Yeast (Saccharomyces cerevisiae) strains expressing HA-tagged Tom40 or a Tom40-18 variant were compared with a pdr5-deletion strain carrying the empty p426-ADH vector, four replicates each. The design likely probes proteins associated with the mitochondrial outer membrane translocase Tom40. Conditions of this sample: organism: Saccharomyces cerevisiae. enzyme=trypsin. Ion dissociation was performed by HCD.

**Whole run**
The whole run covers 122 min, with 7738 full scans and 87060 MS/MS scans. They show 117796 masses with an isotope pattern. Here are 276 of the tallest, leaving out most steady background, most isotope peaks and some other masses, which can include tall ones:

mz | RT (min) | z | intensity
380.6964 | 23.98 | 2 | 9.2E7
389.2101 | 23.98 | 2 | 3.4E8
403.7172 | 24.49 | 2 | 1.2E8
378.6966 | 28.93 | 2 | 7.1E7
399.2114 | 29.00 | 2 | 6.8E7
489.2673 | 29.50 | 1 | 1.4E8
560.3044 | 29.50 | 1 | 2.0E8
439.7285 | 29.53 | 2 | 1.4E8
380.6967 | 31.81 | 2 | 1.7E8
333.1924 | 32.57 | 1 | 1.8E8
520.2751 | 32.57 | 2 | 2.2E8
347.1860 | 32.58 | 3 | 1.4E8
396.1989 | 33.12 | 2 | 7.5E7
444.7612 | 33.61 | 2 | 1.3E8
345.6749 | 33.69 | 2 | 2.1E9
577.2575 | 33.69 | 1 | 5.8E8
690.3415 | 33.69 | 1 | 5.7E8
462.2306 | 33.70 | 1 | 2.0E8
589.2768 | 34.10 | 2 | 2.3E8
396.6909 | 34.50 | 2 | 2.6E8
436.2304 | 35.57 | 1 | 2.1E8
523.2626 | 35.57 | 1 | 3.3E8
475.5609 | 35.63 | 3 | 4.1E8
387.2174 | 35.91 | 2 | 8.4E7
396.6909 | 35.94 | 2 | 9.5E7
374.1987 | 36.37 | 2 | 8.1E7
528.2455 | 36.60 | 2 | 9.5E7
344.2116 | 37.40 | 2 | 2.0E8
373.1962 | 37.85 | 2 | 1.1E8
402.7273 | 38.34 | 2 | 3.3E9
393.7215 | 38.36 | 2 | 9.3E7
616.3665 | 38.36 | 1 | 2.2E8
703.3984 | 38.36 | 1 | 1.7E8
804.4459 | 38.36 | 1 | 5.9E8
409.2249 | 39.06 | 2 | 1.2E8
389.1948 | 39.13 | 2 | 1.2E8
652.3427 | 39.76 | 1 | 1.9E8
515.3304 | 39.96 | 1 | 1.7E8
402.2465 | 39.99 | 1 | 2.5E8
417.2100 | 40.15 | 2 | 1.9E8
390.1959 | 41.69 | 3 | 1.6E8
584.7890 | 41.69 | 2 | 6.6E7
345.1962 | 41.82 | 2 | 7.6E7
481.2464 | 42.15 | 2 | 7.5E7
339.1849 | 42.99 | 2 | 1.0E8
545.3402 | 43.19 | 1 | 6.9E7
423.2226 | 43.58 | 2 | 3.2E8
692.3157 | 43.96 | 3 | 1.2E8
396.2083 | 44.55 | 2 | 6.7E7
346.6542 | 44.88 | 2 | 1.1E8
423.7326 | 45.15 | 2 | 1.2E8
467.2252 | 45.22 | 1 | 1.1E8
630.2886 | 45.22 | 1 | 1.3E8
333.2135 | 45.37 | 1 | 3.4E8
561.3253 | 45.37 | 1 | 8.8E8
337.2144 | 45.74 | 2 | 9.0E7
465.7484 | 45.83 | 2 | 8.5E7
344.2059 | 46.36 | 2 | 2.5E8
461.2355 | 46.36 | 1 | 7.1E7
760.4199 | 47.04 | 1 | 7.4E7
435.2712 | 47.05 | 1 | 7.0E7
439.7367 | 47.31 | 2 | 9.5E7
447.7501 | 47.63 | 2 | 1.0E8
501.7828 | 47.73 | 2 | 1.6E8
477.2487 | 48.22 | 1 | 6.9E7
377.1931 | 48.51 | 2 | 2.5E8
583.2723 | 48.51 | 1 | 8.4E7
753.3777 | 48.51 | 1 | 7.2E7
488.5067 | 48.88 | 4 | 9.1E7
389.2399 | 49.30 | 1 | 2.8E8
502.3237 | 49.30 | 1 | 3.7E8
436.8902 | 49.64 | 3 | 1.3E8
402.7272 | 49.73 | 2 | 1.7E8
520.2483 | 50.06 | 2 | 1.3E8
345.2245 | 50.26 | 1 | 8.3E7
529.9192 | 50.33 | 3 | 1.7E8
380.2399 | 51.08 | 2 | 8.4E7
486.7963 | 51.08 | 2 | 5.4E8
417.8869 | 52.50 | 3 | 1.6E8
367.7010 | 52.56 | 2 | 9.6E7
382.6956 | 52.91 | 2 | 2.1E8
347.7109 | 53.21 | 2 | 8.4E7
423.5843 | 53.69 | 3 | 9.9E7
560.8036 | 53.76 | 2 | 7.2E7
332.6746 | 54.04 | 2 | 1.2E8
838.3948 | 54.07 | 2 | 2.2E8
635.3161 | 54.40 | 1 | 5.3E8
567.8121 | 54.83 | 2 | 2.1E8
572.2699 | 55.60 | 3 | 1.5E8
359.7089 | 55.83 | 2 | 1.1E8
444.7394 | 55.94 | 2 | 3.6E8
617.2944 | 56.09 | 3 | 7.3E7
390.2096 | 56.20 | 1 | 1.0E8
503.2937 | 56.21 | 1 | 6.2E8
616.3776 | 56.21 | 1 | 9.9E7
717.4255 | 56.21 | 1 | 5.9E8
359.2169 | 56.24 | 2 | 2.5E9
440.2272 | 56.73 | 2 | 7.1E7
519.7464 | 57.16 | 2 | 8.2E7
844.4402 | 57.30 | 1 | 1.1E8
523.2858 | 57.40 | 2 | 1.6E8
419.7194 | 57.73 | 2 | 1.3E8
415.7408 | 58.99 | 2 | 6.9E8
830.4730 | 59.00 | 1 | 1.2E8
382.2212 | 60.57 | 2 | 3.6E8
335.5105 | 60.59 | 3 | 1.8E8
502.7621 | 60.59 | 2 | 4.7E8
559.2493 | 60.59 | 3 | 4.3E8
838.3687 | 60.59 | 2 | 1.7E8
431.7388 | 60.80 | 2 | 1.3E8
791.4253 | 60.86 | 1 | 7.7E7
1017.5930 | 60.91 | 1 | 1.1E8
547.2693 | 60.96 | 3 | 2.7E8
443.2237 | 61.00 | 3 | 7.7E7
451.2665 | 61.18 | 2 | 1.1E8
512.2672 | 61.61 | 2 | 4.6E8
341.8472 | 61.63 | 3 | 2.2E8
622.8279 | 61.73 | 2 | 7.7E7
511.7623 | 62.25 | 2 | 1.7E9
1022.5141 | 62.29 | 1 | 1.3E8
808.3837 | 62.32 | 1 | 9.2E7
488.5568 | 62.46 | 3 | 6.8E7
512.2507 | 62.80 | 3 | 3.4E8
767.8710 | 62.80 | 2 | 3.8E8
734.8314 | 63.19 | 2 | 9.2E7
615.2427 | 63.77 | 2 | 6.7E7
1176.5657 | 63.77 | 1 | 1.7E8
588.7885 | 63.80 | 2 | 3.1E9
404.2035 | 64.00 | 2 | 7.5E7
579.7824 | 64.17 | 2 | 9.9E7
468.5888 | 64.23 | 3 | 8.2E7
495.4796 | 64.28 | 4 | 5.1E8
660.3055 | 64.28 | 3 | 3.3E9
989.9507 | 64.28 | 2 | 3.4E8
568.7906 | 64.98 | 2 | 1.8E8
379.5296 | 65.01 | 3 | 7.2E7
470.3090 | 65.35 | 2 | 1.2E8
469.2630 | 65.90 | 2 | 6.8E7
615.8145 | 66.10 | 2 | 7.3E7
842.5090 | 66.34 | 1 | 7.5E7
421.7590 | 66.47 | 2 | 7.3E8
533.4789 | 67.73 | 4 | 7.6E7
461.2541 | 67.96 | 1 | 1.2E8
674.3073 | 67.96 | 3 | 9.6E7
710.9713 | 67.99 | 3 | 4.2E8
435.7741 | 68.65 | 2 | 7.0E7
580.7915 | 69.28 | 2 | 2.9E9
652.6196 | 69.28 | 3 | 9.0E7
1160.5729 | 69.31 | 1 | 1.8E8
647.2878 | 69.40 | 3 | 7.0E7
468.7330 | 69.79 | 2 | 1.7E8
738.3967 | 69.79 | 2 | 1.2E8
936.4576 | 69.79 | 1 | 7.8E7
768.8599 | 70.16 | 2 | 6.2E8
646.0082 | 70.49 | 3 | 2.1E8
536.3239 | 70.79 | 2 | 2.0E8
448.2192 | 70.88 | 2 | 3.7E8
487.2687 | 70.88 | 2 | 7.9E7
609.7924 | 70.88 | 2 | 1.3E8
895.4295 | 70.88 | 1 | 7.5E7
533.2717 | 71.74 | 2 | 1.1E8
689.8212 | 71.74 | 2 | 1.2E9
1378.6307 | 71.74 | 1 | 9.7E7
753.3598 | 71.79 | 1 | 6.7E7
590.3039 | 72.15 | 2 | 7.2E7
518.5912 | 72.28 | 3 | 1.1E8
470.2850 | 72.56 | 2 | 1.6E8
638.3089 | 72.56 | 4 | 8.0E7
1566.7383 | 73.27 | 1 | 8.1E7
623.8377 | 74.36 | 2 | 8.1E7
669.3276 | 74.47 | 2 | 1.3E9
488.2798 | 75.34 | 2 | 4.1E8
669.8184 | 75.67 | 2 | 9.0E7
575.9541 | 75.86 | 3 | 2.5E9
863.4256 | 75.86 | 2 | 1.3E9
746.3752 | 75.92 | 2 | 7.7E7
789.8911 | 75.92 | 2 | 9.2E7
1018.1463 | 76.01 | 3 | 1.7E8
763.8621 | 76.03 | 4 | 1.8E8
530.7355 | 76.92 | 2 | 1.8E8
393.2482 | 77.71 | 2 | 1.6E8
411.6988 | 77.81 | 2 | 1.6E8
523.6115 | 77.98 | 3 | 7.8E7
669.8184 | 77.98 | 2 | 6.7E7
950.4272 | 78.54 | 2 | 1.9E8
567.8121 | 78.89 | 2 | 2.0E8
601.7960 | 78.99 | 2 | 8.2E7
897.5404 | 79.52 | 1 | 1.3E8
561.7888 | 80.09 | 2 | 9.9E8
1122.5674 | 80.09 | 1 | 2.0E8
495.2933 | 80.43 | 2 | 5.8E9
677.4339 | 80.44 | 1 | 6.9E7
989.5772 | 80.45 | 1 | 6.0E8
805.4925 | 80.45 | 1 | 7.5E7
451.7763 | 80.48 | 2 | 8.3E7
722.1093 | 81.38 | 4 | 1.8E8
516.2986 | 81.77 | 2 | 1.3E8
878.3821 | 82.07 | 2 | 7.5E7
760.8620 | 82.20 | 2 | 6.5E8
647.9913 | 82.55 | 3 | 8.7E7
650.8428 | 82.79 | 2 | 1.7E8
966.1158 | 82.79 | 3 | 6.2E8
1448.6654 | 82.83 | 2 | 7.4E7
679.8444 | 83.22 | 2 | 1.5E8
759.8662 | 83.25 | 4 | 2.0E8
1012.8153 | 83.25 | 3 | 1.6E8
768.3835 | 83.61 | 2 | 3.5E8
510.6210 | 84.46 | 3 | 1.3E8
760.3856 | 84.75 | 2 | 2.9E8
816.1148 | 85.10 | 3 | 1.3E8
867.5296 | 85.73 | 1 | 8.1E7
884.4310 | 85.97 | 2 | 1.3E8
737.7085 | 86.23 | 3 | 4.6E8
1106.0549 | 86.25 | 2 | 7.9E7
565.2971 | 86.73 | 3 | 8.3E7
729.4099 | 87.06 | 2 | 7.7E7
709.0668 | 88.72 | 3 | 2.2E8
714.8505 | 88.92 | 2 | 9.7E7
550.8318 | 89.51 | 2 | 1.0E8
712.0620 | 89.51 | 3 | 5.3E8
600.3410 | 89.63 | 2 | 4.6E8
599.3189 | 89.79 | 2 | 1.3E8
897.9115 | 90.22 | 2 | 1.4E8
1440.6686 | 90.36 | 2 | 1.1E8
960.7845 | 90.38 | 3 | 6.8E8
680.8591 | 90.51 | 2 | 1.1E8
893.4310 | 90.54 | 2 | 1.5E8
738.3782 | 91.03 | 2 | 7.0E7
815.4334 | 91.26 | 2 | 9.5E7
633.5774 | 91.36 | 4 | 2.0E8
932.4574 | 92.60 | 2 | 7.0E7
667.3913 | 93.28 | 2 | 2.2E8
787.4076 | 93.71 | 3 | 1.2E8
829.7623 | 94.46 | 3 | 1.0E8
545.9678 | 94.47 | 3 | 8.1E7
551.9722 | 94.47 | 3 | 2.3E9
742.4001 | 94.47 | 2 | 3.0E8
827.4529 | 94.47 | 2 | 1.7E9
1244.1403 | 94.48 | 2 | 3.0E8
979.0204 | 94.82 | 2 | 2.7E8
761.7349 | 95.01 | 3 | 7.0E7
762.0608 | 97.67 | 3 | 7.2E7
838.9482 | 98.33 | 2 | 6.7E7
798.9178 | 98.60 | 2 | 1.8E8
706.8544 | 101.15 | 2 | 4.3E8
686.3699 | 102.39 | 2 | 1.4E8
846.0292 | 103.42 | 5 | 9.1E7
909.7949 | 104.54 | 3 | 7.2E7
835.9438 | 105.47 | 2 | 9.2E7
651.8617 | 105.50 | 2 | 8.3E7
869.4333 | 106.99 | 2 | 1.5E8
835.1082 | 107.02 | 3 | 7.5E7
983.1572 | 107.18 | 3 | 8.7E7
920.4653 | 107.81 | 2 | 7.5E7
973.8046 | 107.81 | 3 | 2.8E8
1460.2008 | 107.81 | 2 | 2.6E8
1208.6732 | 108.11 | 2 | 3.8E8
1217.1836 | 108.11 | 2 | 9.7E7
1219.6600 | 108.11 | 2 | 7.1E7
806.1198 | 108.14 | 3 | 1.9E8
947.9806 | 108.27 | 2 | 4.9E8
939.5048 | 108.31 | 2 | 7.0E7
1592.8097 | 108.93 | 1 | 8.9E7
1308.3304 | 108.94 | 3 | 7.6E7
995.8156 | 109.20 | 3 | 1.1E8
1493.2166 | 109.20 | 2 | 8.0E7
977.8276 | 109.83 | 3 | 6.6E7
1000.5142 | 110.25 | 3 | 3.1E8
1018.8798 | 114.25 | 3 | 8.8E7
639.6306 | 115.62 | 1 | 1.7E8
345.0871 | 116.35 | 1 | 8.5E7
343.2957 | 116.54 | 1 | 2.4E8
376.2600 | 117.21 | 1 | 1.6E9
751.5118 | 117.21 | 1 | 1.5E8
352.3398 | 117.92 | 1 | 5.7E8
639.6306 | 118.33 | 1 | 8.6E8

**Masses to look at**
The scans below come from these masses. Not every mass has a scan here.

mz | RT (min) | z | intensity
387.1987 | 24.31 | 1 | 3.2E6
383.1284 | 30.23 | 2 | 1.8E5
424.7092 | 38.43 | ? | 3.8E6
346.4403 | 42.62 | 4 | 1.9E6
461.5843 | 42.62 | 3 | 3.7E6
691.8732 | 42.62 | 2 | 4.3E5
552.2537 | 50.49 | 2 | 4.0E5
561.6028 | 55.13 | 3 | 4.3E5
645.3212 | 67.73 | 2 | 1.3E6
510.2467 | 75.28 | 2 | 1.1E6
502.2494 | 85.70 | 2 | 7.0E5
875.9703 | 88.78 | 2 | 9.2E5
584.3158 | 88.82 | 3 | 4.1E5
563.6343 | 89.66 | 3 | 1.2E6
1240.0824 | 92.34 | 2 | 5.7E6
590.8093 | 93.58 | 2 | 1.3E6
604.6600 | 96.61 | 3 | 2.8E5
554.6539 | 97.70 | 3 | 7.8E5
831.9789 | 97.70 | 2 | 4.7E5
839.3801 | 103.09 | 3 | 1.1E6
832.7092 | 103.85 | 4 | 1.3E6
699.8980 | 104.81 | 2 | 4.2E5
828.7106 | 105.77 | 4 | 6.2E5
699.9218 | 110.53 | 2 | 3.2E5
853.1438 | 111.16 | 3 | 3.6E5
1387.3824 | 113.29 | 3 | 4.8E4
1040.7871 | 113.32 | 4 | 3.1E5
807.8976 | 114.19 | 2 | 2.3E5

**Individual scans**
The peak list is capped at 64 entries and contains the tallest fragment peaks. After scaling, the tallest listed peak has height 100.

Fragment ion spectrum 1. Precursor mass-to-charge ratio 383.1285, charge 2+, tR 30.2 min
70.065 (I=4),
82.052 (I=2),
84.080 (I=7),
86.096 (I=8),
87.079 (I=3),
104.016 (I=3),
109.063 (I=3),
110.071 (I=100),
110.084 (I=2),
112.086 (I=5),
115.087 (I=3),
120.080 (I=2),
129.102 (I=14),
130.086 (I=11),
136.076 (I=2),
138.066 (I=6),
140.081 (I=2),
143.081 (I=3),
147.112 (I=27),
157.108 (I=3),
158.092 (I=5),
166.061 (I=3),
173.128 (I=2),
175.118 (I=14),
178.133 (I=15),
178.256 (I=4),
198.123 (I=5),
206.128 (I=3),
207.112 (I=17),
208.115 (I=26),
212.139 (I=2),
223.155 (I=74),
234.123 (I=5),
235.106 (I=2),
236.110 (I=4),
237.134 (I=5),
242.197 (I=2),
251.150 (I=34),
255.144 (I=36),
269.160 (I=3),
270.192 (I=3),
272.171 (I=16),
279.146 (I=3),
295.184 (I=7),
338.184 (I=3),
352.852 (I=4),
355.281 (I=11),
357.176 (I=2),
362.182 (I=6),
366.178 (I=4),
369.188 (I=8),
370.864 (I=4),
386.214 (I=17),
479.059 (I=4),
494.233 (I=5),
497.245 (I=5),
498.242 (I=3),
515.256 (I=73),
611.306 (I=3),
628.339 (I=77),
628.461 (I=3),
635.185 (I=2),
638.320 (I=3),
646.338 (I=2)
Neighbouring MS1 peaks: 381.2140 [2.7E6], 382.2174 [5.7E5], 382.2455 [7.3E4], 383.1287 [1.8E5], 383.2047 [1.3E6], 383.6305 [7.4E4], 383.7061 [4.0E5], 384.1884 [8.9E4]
ID: no reliable match

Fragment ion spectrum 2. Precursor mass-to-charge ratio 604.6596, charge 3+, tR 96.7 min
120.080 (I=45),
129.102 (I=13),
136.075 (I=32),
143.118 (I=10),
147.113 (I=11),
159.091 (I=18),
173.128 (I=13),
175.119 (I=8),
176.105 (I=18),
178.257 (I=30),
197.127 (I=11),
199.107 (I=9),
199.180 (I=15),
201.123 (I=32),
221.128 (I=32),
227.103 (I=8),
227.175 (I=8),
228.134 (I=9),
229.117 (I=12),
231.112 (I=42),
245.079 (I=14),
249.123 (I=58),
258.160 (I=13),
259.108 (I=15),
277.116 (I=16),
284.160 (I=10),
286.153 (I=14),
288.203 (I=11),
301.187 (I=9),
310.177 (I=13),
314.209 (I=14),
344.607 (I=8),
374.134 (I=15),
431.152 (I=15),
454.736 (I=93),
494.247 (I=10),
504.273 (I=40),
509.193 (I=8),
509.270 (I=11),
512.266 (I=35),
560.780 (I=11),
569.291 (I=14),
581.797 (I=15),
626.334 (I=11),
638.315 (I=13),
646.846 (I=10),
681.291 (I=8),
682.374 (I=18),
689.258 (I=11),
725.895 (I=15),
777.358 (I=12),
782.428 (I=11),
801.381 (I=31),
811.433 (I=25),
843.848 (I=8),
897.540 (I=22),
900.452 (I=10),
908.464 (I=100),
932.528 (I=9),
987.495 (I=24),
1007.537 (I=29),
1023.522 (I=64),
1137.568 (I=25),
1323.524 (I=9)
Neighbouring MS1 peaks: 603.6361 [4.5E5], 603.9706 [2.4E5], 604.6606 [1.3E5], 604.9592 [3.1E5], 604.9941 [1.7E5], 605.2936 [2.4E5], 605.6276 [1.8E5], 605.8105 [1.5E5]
ID: FTISLLNPDGHISELR
Probability correct: 0.99
Next best: -
Interpreted peaks:
imm(F)	120.080
int. IS-CO	173.128
y1	175.119
int. LL-CO	199.180
int. IS	201.123
a2	221.128
int. LL	227.175
int. LN	228.134
b2-H2O	231.112
b2	249.123
y2	288.203
int. ISL	314.209
y8-H2O^2+	454.736
y4	504.273
y9^2+	512.266
y10-NH3^2+	560.780
y10^2+	569.291
y12^2+	682.374
y13^2+	725.895
y14^2+	782.428
y7	811.433
y8-H2O	908.464
y9	1023.522
y10	1137.568

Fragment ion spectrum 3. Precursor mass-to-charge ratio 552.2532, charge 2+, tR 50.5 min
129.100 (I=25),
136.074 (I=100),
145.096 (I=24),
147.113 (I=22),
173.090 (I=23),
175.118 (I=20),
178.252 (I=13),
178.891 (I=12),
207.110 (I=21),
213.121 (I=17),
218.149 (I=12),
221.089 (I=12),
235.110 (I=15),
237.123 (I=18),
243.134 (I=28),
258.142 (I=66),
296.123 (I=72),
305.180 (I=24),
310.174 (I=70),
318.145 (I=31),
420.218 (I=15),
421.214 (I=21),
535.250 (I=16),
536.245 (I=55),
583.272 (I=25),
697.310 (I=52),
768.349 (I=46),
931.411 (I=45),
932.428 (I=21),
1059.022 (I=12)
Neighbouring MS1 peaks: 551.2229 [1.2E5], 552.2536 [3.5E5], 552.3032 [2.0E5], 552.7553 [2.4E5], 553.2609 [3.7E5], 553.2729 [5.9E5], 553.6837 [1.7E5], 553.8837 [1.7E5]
ID: ATYANYN[+0.9840]SAK
Probability correct: 0.90
Next best: ATYAN[+0.9840]YNSAK (0.05)
Interpreted peaks for the first candidate:
y1-H2O	129.100
imm(Y)	136.074
a2	145.096
y1	147.113
b2	173.090
y2	218.149
y3	305.180
b3-H2O	318.145
y5	583.272
y6	697.310
y7	768.349
y8	931.411

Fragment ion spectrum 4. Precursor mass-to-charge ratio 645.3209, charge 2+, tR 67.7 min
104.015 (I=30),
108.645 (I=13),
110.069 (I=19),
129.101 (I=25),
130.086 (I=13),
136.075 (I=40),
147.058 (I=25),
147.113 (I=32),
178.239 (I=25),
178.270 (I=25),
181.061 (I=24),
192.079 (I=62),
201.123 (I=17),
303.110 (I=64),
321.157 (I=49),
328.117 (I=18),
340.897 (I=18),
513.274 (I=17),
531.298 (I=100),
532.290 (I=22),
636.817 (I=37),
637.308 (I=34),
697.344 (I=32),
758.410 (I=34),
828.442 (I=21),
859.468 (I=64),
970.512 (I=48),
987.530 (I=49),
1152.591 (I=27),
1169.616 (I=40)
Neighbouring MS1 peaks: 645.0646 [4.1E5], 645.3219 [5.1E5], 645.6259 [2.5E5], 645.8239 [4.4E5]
ID: C[+71.0371]QQTLNPLC[+71.0371]K
Probability correct: 0.90
Next best: -
Interpreted peaks:
y1-H2O	129.101
y1-NH3	130.086
a1	147.058
y1	147.113
b2	303.110
y2	321.157
y4	531.298
parent-NH3^2+	636.817
y6	758.410
y7	859.468
y8-NH3	970.512
y8	987.530

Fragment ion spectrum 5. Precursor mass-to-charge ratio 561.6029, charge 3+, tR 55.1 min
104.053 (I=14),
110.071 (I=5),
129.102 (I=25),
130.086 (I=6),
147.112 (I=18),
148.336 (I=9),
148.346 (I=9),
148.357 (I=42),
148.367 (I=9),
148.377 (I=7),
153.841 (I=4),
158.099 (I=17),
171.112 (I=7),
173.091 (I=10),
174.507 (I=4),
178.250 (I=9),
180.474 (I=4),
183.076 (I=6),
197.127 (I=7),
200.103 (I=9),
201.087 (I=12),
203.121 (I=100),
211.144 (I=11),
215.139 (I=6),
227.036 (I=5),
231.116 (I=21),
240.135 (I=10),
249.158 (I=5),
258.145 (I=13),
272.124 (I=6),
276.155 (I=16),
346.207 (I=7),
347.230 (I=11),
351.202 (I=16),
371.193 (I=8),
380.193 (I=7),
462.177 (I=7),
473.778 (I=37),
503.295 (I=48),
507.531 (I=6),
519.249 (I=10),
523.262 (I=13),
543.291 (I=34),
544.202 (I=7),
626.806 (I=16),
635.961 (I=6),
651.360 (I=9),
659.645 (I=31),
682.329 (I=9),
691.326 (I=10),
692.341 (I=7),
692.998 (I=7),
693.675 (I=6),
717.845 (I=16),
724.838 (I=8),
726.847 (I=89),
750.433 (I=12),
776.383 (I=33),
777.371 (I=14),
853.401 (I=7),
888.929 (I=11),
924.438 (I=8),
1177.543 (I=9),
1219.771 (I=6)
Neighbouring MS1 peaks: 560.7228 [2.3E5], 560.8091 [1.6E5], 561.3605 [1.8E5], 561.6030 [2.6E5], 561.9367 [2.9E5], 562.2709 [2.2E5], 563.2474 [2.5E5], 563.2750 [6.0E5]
ID: MVAEAEKFKEEDEK
Probability correct: 0.99
Next best: -
Interpreted peaks:
imm(M)	104.053
y1-H2O	129.102
y1-NH3	130.086
y1	147.112
int. VA	171.112
int. AE-CO	173.091
int. AE-H2O	183.076
int. AE	201.087
a2	203.121
b2	231.116
y2-H2O	258.145
int. AEA	272.124
y2	276.155
int. VAEA	371.193
b7^2+	380.193
y10^2+	626.806
y11-H2O^2+	682.329
y11^2+	691.326
y12-H2O^2+	717.845
y12^2+	726.847
y13^2+	776.383
y6	777.371
y7	924.438

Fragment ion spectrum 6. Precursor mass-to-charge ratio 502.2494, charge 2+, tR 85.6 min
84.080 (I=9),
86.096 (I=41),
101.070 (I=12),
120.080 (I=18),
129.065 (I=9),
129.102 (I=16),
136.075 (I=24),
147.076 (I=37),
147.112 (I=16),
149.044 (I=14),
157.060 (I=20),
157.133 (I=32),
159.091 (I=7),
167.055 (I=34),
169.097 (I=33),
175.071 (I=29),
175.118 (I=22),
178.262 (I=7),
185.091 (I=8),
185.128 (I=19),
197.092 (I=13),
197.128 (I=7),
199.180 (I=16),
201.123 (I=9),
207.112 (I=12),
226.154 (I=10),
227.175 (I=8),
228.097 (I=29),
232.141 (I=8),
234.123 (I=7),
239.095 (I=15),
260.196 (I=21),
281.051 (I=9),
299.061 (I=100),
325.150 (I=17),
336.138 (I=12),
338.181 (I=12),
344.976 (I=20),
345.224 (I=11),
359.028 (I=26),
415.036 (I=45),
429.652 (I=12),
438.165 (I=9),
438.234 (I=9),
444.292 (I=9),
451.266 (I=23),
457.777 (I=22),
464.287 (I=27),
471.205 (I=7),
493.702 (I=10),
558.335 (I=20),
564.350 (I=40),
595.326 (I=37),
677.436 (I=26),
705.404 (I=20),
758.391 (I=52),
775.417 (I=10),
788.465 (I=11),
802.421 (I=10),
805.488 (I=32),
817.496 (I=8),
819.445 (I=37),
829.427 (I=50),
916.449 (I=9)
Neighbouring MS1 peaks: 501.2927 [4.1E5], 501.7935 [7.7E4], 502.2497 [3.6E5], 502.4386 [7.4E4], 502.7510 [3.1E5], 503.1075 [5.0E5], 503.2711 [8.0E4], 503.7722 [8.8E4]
ID: SSAYMGFLK
Probability correct: 0.99
Next best: -
Interpreted peaks:
imm(K-NH3)	84.080
imm(L/I)	86.096
imm(F)	120.080
y1-H2O	129.102
imm(Y)	136.075
a2	147.076
y1	147.112
b2-H2O	157.060
b2	175.071
b3-H2O	228.097
y2	260.196
int. MGF	336.138
y4	464.287
y5	595.326
y6	758.391
y7	829.427
y8	916.449
Likely also present: ALNFNVIGR (2+), giving y1 175.118, b2 185.128, y2 232.141, y3 345.224, y4 444.292, y5 558.335, y6 705.404, y7 819.445

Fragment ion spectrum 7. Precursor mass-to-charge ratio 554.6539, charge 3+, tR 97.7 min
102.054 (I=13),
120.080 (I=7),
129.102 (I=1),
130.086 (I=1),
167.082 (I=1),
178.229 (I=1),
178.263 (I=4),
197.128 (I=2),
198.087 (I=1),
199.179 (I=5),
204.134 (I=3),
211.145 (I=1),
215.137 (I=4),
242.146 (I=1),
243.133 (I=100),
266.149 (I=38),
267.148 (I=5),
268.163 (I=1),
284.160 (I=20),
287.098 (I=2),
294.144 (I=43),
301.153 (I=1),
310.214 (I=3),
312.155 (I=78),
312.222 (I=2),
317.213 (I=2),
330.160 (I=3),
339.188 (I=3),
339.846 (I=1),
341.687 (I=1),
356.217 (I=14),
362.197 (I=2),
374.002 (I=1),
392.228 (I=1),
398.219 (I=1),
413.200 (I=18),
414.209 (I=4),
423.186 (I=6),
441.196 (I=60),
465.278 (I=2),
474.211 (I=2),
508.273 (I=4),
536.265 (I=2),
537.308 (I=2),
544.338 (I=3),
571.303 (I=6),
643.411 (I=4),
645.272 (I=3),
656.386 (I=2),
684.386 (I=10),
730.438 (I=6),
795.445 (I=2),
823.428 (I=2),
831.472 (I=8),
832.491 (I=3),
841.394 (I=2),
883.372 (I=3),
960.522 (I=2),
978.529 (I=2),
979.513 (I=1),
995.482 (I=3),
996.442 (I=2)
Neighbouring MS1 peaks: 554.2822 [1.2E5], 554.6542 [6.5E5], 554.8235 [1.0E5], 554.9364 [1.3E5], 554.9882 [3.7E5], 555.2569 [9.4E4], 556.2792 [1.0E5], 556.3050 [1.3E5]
ID: KAEELIFTSVNLLGK
Probability correct: 0.99
Next best: -
Interpreted peaks:
imm(E)	102.054
imm(F)	120.080
y1-H2O	129.102
y1-NH3	130.086
y2	204.134
b3-NH3	312.155
y3	317.213
int. ELI	356.217
b4-NH3	441.196
y10-H2O^2+	537.308
y5	544.338
b5	571.303
y6	643.411
b6	684.386
y7	730.438
b7	831.472

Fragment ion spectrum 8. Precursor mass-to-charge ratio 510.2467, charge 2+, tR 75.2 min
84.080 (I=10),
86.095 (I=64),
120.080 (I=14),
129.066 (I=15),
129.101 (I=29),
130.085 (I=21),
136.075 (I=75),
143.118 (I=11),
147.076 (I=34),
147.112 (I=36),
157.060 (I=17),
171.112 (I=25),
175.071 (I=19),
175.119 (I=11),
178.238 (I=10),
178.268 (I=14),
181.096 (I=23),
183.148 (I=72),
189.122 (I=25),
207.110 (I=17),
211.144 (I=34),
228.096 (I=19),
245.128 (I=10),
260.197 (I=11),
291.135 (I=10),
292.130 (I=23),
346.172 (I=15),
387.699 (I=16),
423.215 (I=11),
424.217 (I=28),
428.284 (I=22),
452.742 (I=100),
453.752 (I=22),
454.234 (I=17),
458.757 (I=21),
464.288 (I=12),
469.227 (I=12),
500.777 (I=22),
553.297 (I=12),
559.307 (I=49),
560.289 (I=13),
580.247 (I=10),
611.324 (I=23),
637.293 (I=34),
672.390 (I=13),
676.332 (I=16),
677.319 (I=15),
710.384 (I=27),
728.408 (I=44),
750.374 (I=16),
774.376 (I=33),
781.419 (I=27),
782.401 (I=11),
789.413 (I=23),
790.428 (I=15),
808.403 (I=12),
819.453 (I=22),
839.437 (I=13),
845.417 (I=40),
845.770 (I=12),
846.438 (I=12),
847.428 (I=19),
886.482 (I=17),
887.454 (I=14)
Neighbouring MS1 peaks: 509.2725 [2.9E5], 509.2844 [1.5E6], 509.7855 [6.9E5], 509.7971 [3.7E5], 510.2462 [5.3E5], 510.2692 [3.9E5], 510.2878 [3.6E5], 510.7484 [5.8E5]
Compared with scan 6, the neutral mass is about 15.99 Da heavier. Shared peaks include scan 6's b2, y1, y2 and y4. Shifted by that mass: scan 6's y5 to 611.324, y6 to 774.376, y7 to 845.417.
ID: SSAYM[+15.9949]GFLK
Probability correct: 0.99
Next best: -
Interpreted peaks:
imm(K-NH3)	84.080
imm(L/I)	86.095
imm(F)	120.080
y1-H2O	129.101
y1-NH3	130.085
imm(Y)	136.075
a2	147.076
y1	147.112
b2-H2O	157.060
b2	175.071
b3-H2O	228.096
y2	260.197
y6^2+	387.699
y7^2+	423.215
y4	464.288
y5	611.324
y6-CH4SO	710.384
y6	774.376
y7-CH4SO	781.419
y7	845.417

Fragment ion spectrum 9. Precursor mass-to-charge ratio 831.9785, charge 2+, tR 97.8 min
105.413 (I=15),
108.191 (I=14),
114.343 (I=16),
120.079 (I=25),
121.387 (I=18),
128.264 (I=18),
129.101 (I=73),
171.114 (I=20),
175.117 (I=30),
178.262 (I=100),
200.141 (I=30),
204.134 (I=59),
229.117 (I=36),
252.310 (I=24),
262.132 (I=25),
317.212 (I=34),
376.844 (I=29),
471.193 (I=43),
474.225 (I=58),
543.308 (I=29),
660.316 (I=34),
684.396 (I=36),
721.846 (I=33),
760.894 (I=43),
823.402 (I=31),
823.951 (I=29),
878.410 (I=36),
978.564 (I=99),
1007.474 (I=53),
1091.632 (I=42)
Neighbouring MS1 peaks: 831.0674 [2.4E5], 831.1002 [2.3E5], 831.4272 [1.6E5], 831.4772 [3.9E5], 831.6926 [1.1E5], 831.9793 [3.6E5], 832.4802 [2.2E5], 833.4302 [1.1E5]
ID: KAEELIFTSVNLLGK with an M+1 precursor
Probability correct: 0.90
Next best: -
Interpreted peaks:
imm(F)	120.079
y1-H2O	129.101
b2	200.141
y2	204.134
y3	317.212
b6	684.396
y9	978.564
y10	1091.632

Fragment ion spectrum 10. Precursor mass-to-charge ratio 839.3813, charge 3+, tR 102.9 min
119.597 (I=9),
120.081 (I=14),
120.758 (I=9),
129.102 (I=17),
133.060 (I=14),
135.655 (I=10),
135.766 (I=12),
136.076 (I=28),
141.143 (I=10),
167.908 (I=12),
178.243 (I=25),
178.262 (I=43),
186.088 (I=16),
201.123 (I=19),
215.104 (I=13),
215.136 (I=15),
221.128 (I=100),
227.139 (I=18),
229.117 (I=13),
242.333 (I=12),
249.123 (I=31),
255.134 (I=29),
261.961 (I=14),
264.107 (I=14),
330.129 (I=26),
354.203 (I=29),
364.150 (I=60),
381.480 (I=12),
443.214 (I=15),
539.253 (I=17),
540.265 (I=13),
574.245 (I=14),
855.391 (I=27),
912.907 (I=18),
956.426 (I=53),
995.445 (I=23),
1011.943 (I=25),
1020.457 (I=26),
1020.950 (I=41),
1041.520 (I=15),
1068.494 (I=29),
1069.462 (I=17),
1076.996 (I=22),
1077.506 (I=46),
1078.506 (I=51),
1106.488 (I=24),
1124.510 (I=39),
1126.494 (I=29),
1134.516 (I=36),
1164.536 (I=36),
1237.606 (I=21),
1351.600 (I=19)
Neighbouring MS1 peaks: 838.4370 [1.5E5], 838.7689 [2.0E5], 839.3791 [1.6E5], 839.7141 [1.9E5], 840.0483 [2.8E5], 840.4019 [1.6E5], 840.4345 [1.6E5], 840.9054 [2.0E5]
ID: TFDLQSDANNILAQGEKDAAATAN + a potassium ion in place of a proton (+37.956 Da) (site open)
Probability correct: 0.40
Next best: -
Interpreted peaks:
imm(F)	120.081
y1	133.060
y2-H2O	186.088
a2	221.128
b2	249.123
b3	364.150
y17^2+	855.391
y18^2+	912.907
y19^2+	956.426
y20-NH3^2+	1011.943
y20^2+	1020.457
y20^2+ 13C	1020.950
y21-NH3^2+	1068.494
y21^2+	1076.996
y21^2+ 13C	1077.506
b10	1106.488
y22^2+	1134.516

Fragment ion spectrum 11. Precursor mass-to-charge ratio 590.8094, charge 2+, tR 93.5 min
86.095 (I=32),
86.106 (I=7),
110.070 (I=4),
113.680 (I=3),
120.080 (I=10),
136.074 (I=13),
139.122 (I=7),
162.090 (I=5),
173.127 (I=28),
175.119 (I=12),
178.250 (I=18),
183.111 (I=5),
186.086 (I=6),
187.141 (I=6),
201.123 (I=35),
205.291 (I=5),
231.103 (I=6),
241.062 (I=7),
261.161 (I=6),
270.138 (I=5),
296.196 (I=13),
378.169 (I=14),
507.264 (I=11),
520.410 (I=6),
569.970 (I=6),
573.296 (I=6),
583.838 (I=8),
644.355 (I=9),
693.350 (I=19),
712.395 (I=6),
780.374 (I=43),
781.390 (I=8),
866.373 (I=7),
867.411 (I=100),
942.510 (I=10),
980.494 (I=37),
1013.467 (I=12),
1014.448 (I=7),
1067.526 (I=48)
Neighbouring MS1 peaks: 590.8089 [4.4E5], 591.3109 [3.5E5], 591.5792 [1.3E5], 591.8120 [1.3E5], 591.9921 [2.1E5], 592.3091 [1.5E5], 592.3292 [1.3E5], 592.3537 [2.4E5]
ID: ISISSWNAFR
Probability correct: 0.99
Next best: -
Interpreted peaks:
imm(L/I)	86.095
imm(F)	120.080
a2	173.127
y1	175.119
b2-H2O	183.111
int. NA	186.086
b2	201.123
b3-H2O	296.196
y4	507.264
y5	693.350
y6	780.374
y7	867.411
y8	980.494
y9	1067.526

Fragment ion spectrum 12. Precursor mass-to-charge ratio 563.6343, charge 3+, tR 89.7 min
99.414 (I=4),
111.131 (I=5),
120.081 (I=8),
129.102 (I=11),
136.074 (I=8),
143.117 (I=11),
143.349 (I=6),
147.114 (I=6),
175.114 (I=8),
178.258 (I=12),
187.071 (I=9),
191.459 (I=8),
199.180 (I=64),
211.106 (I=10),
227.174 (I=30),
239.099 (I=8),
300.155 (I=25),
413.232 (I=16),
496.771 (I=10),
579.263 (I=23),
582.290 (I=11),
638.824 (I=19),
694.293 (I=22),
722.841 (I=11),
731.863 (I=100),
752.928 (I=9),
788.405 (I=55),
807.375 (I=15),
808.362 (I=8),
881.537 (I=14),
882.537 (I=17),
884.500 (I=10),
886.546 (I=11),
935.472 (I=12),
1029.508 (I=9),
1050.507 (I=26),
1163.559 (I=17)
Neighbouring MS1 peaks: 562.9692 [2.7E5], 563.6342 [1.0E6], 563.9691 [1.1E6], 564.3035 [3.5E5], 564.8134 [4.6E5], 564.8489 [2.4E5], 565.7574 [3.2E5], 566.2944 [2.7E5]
ID: ILGEILDKIDSGC[+71.0371]NK
Probability correct: 0.90
Next best: -
Interpreted peaks:
y1-H2O	129.102
y1	147.114
int. GE	187.071
a2	199.180
b2	227.174
int. LGE	300.155
b4	413.232
y5	579.263
y10^2+	582.290
y11^2+	638.824
y6	694.293
y13^2+	731.863
y14^2+	788.405
y7	807.375
b8	882.537
y8	935.472
y9	1050.507
y10	1163.559

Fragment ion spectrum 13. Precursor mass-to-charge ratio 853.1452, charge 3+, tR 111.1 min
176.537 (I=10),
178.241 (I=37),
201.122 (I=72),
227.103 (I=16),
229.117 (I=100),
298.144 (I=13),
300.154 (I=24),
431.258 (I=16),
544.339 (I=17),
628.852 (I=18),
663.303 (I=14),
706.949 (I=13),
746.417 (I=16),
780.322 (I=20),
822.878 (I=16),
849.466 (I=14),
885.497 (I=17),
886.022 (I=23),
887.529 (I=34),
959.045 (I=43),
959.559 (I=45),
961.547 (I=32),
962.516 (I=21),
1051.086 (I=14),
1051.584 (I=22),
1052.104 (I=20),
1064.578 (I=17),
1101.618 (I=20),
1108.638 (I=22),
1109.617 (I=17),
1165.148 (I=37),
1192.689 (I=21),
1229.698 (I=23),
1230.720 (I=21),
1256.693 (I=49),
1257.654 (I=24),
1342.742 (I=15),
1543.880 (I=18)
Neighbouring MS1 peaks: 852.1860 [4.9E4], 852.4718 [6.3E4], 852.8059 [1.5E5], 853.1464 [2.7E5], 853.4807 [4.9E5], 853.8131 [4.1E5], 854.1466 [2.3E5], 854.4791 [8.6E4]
ID: VELDALFNIAELKDVPFVILGNK
Probability correct: 0.90
Next best: -
Interpreted peaks:
a2	201.122
b2	229.117
int. LDA	300.154
y4	431.258
y5	544.339
y16^2+	885.497
y8	887.529
y17^2+	959.045
y19^2+	1051.086
y19^2+ 13C	1051.584
y10	1101.618
y20^2+	1108.638
y21^2+	1165.148
y22^2+	1229.698

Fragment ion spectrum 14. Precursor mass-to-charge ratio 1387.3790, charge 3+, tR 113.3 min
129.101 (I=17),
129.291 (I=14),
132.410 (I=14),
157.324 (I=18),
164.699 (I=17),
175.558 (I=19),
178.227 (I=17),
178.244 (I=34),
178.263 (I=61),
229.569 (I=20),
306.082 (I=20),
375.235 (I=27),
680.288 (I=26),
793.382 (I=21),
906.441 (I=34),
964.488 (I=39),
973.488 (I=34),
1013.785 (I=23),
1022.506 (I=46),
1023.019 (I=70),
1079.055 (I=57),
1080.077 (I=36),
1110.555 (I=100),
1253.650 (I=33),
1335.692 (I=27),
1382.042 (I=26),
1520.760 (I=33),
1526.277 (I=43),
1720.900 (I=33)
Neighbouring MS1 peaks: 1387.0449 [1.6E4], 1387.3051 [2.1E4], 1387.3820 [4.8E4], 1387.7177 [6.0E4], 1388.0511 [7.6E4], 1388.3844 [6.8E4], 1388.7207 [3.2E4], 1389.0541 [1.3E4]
ID: KYGSEDILSELVSEAVSHVLPVAQQAGEIPYFNVDSIR
Probability correct: 0.60
Next best: -
Interpreted peaks:
y3	375.235
b6	680.288
b7	793.382
b8	906.441
b19^2+	1022.506
b20^2+	1079.055
y9	1110.555

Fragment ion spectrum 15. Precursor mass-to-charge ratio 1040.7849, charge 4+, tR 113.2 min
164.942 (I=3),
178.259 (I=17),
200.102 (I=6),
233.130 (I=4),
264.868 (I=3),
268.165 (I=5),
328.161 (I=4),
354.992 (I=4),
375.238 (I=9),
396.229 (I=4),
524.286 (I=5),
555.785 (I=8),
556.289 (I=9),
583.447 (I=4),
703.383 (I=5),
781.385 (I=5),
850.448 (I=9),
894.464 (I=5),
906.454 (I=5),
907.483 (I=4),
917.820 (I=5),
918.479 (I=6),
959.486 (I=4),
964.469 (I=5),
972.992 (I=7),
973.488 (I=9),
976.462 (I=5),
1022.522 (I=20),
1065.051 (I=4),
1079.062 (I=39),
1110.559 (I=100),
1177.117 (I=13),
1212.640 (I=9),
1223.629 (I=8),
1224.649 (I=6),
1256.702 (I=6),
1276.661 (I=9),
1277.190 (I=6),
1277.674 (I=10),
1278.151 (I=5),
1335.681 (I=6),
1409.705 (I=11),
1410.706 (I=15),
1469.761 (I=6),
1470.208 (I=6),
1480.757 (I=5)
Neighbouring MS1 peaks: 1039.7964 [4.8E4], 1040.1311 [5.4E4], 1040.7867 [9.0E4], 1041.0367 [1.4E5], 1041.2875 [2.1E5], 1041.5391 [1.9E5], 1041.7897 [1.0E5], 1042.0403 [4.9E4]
ID: KYGSEDILSELVSEAVSHVLPVAQQAGEIPYFNVDSIR
Probability correct: 0.90
Next best: -
Interpreted peaks:
int. AQ	200.102
int. PVA	268.165
int. AQQ	328.161
y3	375.238
int. PVAQ	396.229
int. PVAQQ	524.286
y9^2+	555.785
y9^2+ 13C	556.289
y6	703.383
y7	850.448
b8	906.454
b26^3+	917.820
b18-NH3^2+	964.469
b18^2+	972.992
b18^2+ 13C	973.488
b9-NH3	976.462
b19^2+	1022.522
b20^2+	1079.062
y9	1110.559
b22^2+	1177.117
b23^2+	1212.640
y10	1223.629
b24^2+	1276.661
y11-NH3	1335.681
y12	1409.705
y12 13C	1410.706
y13	1480.757

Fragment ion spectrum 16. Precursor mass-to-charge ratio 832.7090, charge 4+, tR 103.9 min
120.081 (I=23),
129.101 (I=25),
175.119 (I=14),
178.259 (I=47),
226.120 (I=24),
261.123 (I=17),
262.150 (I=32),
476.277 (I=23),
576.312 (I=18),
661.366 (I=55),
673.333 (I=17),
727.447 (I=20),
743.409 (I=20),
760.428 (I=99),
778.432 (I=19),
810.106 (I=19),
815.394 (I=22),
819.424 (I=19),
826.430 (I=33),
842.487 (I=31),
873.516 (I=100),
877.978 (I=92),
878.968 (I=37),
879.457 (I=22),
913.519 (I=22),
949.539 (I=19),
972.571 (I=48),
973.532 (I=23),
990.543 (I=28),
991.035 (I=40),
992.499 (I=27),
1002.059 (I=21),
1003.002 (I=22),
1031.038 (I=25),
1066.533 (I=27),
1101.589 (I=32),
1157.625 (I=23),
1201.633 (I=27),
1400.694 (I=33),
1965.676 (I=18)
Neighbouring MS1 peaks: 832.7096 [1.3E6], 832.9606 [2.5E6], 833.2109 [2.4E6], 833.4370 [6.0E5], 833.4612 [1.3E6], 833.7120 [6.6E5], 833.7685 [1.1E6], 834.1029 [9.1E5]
ID: ILKPYLSLHEM[+15.9949]TIQAPAGFTQVLVNATLSR
Probability correct: 0.90
Next best: -
Interpreted peaks:
imm(F)	120.081
y1	175.119
int. PAG	226.120
int. PY	261.123
y2	262.150
y4	476.277
y6	661.366
b20^3+	743.409
y7	760.428
b13^2+	778.432
y8	873.516
b15^2+	877.978
y9	972.571
b18^2+	990.543

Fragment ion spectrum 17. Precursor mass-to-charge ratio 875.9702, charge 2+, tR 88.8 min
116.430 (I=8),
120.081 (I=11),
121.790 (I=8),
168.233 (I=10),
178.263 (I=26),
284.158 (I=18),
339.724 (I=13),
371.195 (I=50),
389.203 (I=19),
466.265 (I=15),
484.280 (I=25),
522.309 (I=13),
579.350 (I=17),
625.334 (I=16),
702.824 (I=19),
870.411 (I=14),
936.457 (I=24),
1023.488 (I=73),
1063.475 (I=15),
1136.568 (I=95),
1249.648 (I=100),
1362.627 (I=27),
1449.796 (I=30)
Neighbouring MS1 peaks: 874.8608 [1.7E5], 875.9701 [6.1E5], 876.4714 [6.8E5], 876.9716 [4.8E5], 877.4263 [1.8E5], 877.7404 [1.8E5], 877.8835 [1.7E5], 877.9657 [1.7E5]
ID: STISIIISNNEEKFR
Probability correct: 0.90
Next best: -
Interpreted peaks:
imm(F)	120.081
b3-H2O	284.158
b4-H2O	371.195
b4	389.203
b5-H2O	484.280
y10^2+	625.334
y7	936.457
y8	1023.488
y9	1136.568
y10	1249.648
y12	1449.796

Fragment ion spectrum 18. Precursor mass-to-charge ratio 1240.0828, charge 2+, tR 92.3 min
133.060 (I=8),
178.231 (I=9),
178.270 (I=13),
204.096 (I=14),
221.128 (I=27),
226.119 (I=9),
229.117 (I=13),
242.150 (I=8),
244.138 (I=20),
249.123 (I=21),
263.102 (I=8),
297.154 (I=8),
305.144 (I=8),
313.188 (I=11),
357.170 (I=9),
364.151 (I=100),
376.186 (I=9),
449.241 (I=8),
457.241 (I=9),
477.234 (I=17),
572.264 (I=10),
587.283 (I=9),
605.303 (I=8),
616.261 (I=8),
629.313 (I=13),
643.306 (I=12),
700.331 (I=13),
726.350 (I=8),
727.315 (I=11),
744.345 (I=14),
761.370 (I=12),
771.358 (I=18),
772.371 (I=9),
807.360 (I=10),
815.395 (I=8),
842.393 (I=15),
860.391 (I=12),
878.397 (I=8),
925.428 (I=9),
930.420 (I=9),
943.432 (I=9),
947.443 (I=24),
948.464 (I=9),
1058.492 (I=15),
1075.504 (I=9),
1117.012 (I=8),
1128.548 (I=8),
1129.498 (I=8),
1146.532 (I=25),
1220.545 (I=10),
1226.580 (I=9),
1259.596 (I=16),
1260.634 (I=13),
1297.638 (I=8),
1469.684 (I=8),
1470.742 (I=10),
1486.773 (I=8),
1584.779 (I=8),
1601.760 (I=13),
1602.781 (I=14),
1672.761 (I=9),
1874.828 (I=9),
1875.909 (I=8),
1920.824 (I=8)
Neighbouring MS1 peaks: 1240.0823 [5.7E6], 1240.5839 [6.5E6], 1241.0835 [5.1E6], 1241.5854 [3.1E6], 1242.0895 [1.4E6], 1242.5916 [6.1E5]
ID: TFDLQSDAN[+0.9840]NILAQGEKDAAATAN
Probability correct: 0.75
Next best: TFDLQSDANN[+0.9840]ILAQGEKDAAATAN (0.20)
Interpreted peaks for the first candidate:
y1	133.060
y2	204.096
a2	221.128
int. DL	229.117
int. LQ	242.150
b2	249.123
int. FD	263.102
y3	305.144
int. LAQ	313.188
b3	364.151
y4	376.186
a4	449.241
b4	477.234
b5-H2O	587.283
b5	605.303
y7-NH3	616.261
y8-NH3	744.345
y8	761.370
b7	807.360
b8-H2O	860.391
b8	878.397
y10-NH3	930.420
y10	947.443
y21^2+	1058.492
y11	1075.504
y12-H2O	1128.548
y12-NH3	1129.498
y12	1146.532
b11	1220.545
y15	1486.773
y16-NH3	1584.779
y16	1601.760

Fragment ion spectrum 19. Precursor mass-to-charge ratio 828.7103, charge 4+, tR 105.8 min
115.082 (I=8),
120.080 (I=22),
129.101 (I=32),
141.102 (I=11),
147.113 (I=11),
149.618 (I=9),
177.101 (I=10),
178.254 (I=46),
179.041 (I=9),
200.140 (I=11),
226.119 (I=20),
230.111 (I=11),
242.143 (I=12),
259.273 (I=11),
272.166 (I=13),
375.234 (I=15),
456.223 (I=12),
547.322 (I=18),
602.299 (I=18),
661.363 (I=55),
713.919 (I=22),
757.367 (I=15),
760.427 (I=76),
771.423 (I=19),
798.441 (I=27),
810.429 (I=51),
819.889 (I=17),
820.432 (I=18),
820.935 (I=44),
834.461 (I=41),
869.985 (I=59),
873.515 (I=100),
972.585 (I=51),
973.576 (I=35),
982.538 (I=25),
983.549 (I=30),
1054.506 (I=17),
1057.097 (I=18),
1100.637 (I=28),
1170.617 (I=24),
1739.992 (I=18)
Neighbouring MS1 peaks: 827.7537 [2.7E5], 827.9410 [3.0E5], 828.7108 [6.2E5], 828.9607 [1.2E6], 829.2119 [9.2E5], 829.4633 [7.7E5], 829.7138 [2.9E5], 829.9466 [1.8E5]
Compared with scan 16, this peptide measures about 15.99 Da lighter. Recurring here: that scan's y6, y7, y8 and y9. Shifted by that mass, divided by the ion's charge: that scan's b15^2+ to 869.985, b18^2+ to 982.538.
ID: ILKPYLSLHEMTIQAPAGFTQVLVNATLSR
Probability correct: 0.90
Next best: -
Interpreted peaks:
imm(F)	120.080
int. PAG	226.119
int. TQ	230.111
y3	375.234
y5	547.322
y6	661.363
y7	760.427
b14^2+	834.461
b15^2+	869.985
y8	873.515
y9	972.585
b18^2+	982.538
y10	1100.637
b21^2+	1170.617

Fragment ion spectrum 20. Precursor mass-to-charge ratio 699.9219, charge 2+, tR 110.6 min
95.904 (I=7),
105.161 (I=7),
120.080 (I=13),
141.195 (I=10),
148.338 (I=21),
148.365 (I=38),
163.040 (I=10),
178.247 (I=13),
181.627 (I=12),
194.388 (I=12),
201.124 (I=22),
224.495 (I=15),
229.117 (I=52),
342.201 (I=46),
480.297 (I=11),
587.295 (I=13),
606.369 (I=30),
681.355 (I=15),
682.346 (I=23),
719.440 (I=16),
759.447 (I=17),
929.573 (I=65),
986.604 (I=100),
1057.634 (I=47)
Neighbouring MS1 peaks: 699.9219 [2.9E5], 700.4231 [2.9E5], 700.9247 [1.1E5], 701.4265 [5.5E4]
ID: LDLAGPLLAQLFK
Probability correct: 0.99
Next best: -
Interpreted peaks:
imm(F)	120.080
a2	201.124
b2	229.117
b3	342.201
y6	719.440
y8	929.573
y9	986.604
y10	1057.634

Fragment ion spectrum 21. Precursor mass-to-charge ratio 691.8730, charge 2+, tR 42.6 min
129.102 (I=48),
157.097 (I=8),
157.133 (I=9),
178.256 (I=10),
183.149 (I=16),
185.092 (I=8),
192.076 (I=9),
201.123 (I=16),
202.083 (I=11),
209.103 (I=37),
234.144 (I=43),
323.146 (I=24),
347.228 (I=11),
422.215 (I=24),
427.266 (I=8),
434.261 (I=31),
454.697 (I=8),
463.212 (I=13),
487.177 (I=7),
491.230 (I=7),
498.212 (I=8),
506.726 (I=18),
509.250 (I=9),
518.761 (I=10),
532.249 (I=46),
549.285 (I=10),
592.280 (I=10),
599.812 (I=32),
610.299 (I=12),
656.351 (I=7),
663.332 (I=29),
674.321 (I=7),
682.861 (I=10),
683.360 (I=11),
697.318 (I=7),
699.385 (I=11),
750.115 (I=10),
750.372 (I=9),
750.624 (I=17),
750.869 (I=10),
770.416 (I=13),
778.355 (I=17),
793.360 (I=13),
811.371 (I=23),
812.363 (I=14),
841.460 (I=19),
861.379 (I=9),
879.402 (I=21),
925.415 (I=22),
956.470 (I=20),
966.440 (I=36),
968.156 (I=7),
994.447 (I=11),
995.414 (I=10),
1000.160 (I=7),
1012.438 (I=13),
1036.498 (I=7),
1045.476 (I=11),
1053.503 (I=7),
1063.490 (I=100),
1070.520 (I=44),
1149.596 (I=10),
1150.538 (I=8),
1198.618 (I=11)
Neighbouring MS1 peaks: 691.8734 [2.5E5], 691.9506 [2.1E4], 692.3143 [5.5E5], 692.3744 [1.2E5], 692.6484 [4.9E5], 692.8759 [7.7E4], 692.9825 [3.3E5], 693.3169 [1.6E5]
ID: ALKNDAASAGHISK
Probability correct: 0.99
Next best: -
Interpreted peaks:
y1-H2O	129.102
a2	157.133
y2	234.144
y3	347.228
b4	427.266
b11^2+	518.761
y12^2+	599.812
b13-NH3^2+	610.299
y13^2+	656.351
parent-H2O^2+	682.861
parent-NH3^2+	683.360
y7	699.385
y8	770.416
y9	841.460
y10	956.470
y11-NH3	1053.503
y11	1070.520
b12	1149.596
y12	1198.618

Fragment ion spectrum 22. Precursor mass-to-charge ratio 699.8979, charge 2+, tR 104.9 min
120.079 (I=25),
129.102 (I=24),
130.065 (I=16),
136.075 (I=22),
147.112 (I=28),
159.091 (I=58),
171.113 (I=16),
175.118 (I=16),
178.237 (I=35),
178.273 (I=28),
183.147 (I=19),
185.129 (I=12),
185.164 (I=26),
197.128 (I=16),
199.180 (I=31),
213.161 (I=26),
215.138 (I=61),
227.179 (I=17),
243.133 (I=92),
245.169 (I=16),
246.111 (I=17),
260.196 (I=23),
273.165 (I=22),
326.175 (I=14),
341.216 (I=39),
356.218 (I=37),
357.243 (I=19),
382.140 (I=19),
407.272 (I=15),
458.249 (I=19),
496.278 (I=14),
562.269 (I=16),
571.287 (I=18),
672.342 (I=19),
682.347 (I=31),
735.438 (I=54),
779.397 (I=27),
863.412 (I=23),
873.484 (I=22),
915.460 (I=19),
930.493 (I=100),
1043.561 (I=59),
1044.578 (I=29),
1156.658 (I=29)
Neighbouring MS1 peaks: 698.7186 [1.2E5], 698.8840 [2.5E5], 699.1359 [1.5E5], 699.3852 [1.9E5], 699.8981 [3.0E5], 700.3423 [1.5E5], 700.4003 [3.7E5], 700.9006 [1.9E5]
ID: ELLLGYYTSVLK
Probability correct: 0.98
Next best: -
Interpreted peaks:
y1-H2O	129.102
imm(Y)	136.075
y1	147.112
a2	215.138
b2	243.133
y2	260.196
b3	356.218
y7	873.484
y8	930.493
y9	1043.561
y10	1156.658

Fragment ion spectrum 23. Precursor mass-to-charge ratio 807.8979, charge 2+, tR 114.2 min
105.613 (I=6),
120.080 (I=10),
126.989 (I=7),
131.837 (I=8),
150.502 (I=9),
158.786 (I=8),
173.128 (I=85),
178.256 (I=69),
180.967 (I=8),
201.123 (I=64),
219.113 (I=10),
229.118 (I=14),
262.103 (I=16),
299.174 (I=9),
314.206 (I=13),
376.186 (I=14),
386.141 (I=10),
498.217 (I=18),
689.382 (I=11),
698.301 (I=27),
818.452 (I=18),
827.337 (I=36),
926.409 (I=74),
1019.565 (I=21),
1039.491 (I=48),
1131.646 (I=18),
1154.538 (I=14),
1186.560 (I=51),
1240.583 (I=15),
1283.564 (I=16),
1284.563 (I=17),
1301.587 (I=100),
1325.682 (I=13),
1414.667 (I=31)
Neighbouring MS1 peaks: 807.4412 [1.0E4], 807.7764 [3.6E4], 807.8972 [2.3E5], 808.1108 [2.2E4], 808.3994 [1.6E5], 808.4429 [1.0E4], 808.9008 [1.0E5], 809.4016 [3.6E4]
ID: SLIDFLVEEATLNE + a sodium ion in place of a proton (+21.982 Da) (site open)
Probability correct: 0.90
Next best: -
Interpreted peaks:
imm(F)	120.080
a2	173.128
b2	201.123
int. ID	229.118
y2	262.103
b3	314.206
int. IDF	376.186
b6	689.382
y6	698.301
y7	827.337
y8	926.409
y9	1039.491
y10	1186.560
y11-H2O	1283.564
y11-NH3	1284.563
y11	1301.587
y12	1414.667

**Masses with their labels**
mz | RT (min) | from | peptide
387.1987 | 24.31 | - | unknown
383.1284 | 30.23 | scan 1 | unknown
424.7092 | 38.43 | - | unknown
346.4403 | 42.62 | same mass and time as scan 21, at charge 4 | ALKNDAASAGHISK
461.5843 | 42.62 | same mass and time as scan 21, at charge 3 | ALKNDAASAGHISK
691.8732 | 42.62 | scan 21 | ALKNDAASAGHISK
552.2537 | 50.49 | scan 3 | ATYANYN[+0.9840]SAK (site uncertain)
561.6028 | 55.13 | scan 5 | MVAEAEKFKEEDEK
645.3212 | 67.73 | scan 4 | C[+71.0371]QQTLNPLC[+71.0371]K
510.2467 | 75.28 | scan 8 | SSAYM[+15.9949]GFLK
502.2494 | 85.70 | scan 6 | SSAYMGFLK
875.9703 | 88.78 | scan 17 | STISIIISNNEEKFR
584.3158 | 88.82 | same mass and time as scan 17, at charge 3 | STISIIISNNEEKFR
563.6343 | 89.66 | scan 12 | ILGEILDKIDSGC[+71.0371]NK
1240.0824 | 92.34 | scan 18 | TFDLQSDAN[+0.9840]NILAQGEKDAAATAN (site uncertain)
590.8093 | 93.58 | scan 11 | ISISSWNAFR
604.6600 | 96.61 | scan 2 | FTISLLNPDGHISELR
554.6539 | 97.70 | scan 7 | KAEELIFTSVNLLGK
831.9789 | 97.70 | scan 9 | KAEELIFTSVNLLGK with an M+1 precursor
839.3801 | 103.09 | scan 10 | TFDLQSDANNILAQGEKDAAATAN with a potassium ion in place of a proton (+37.956 Da); the site is not settled (only a guess)
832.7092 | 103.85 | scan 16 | ILKPYLSLHEM[+15.9949]TIQAPAGFTQVLVNATLSR
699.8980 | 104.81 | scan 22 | ELLLGYYTSVLK
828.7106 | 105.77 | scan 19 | ILKPYLSLHEMTIQAPAGFTQVLVNATLSR
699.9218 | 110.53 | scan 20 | LDLAGPLLAQLFK
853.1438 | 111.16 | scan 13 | VELDALFNIAELKDVPFVILGNK
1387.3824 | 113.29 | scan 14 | KYGSEDILSELVSEAVSHVLPVAQQAGEIPYFNVDSIR (uncertain)
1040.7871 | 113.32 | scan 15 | KYGSEDILSELVSEAVSHVLPVAQQAGEIPYFNVDSIR
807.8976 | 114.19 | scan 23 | SLIDFLVEEATLNE, carrying a sodium ion in place of a proton (+21.982 Da) at an undetermined site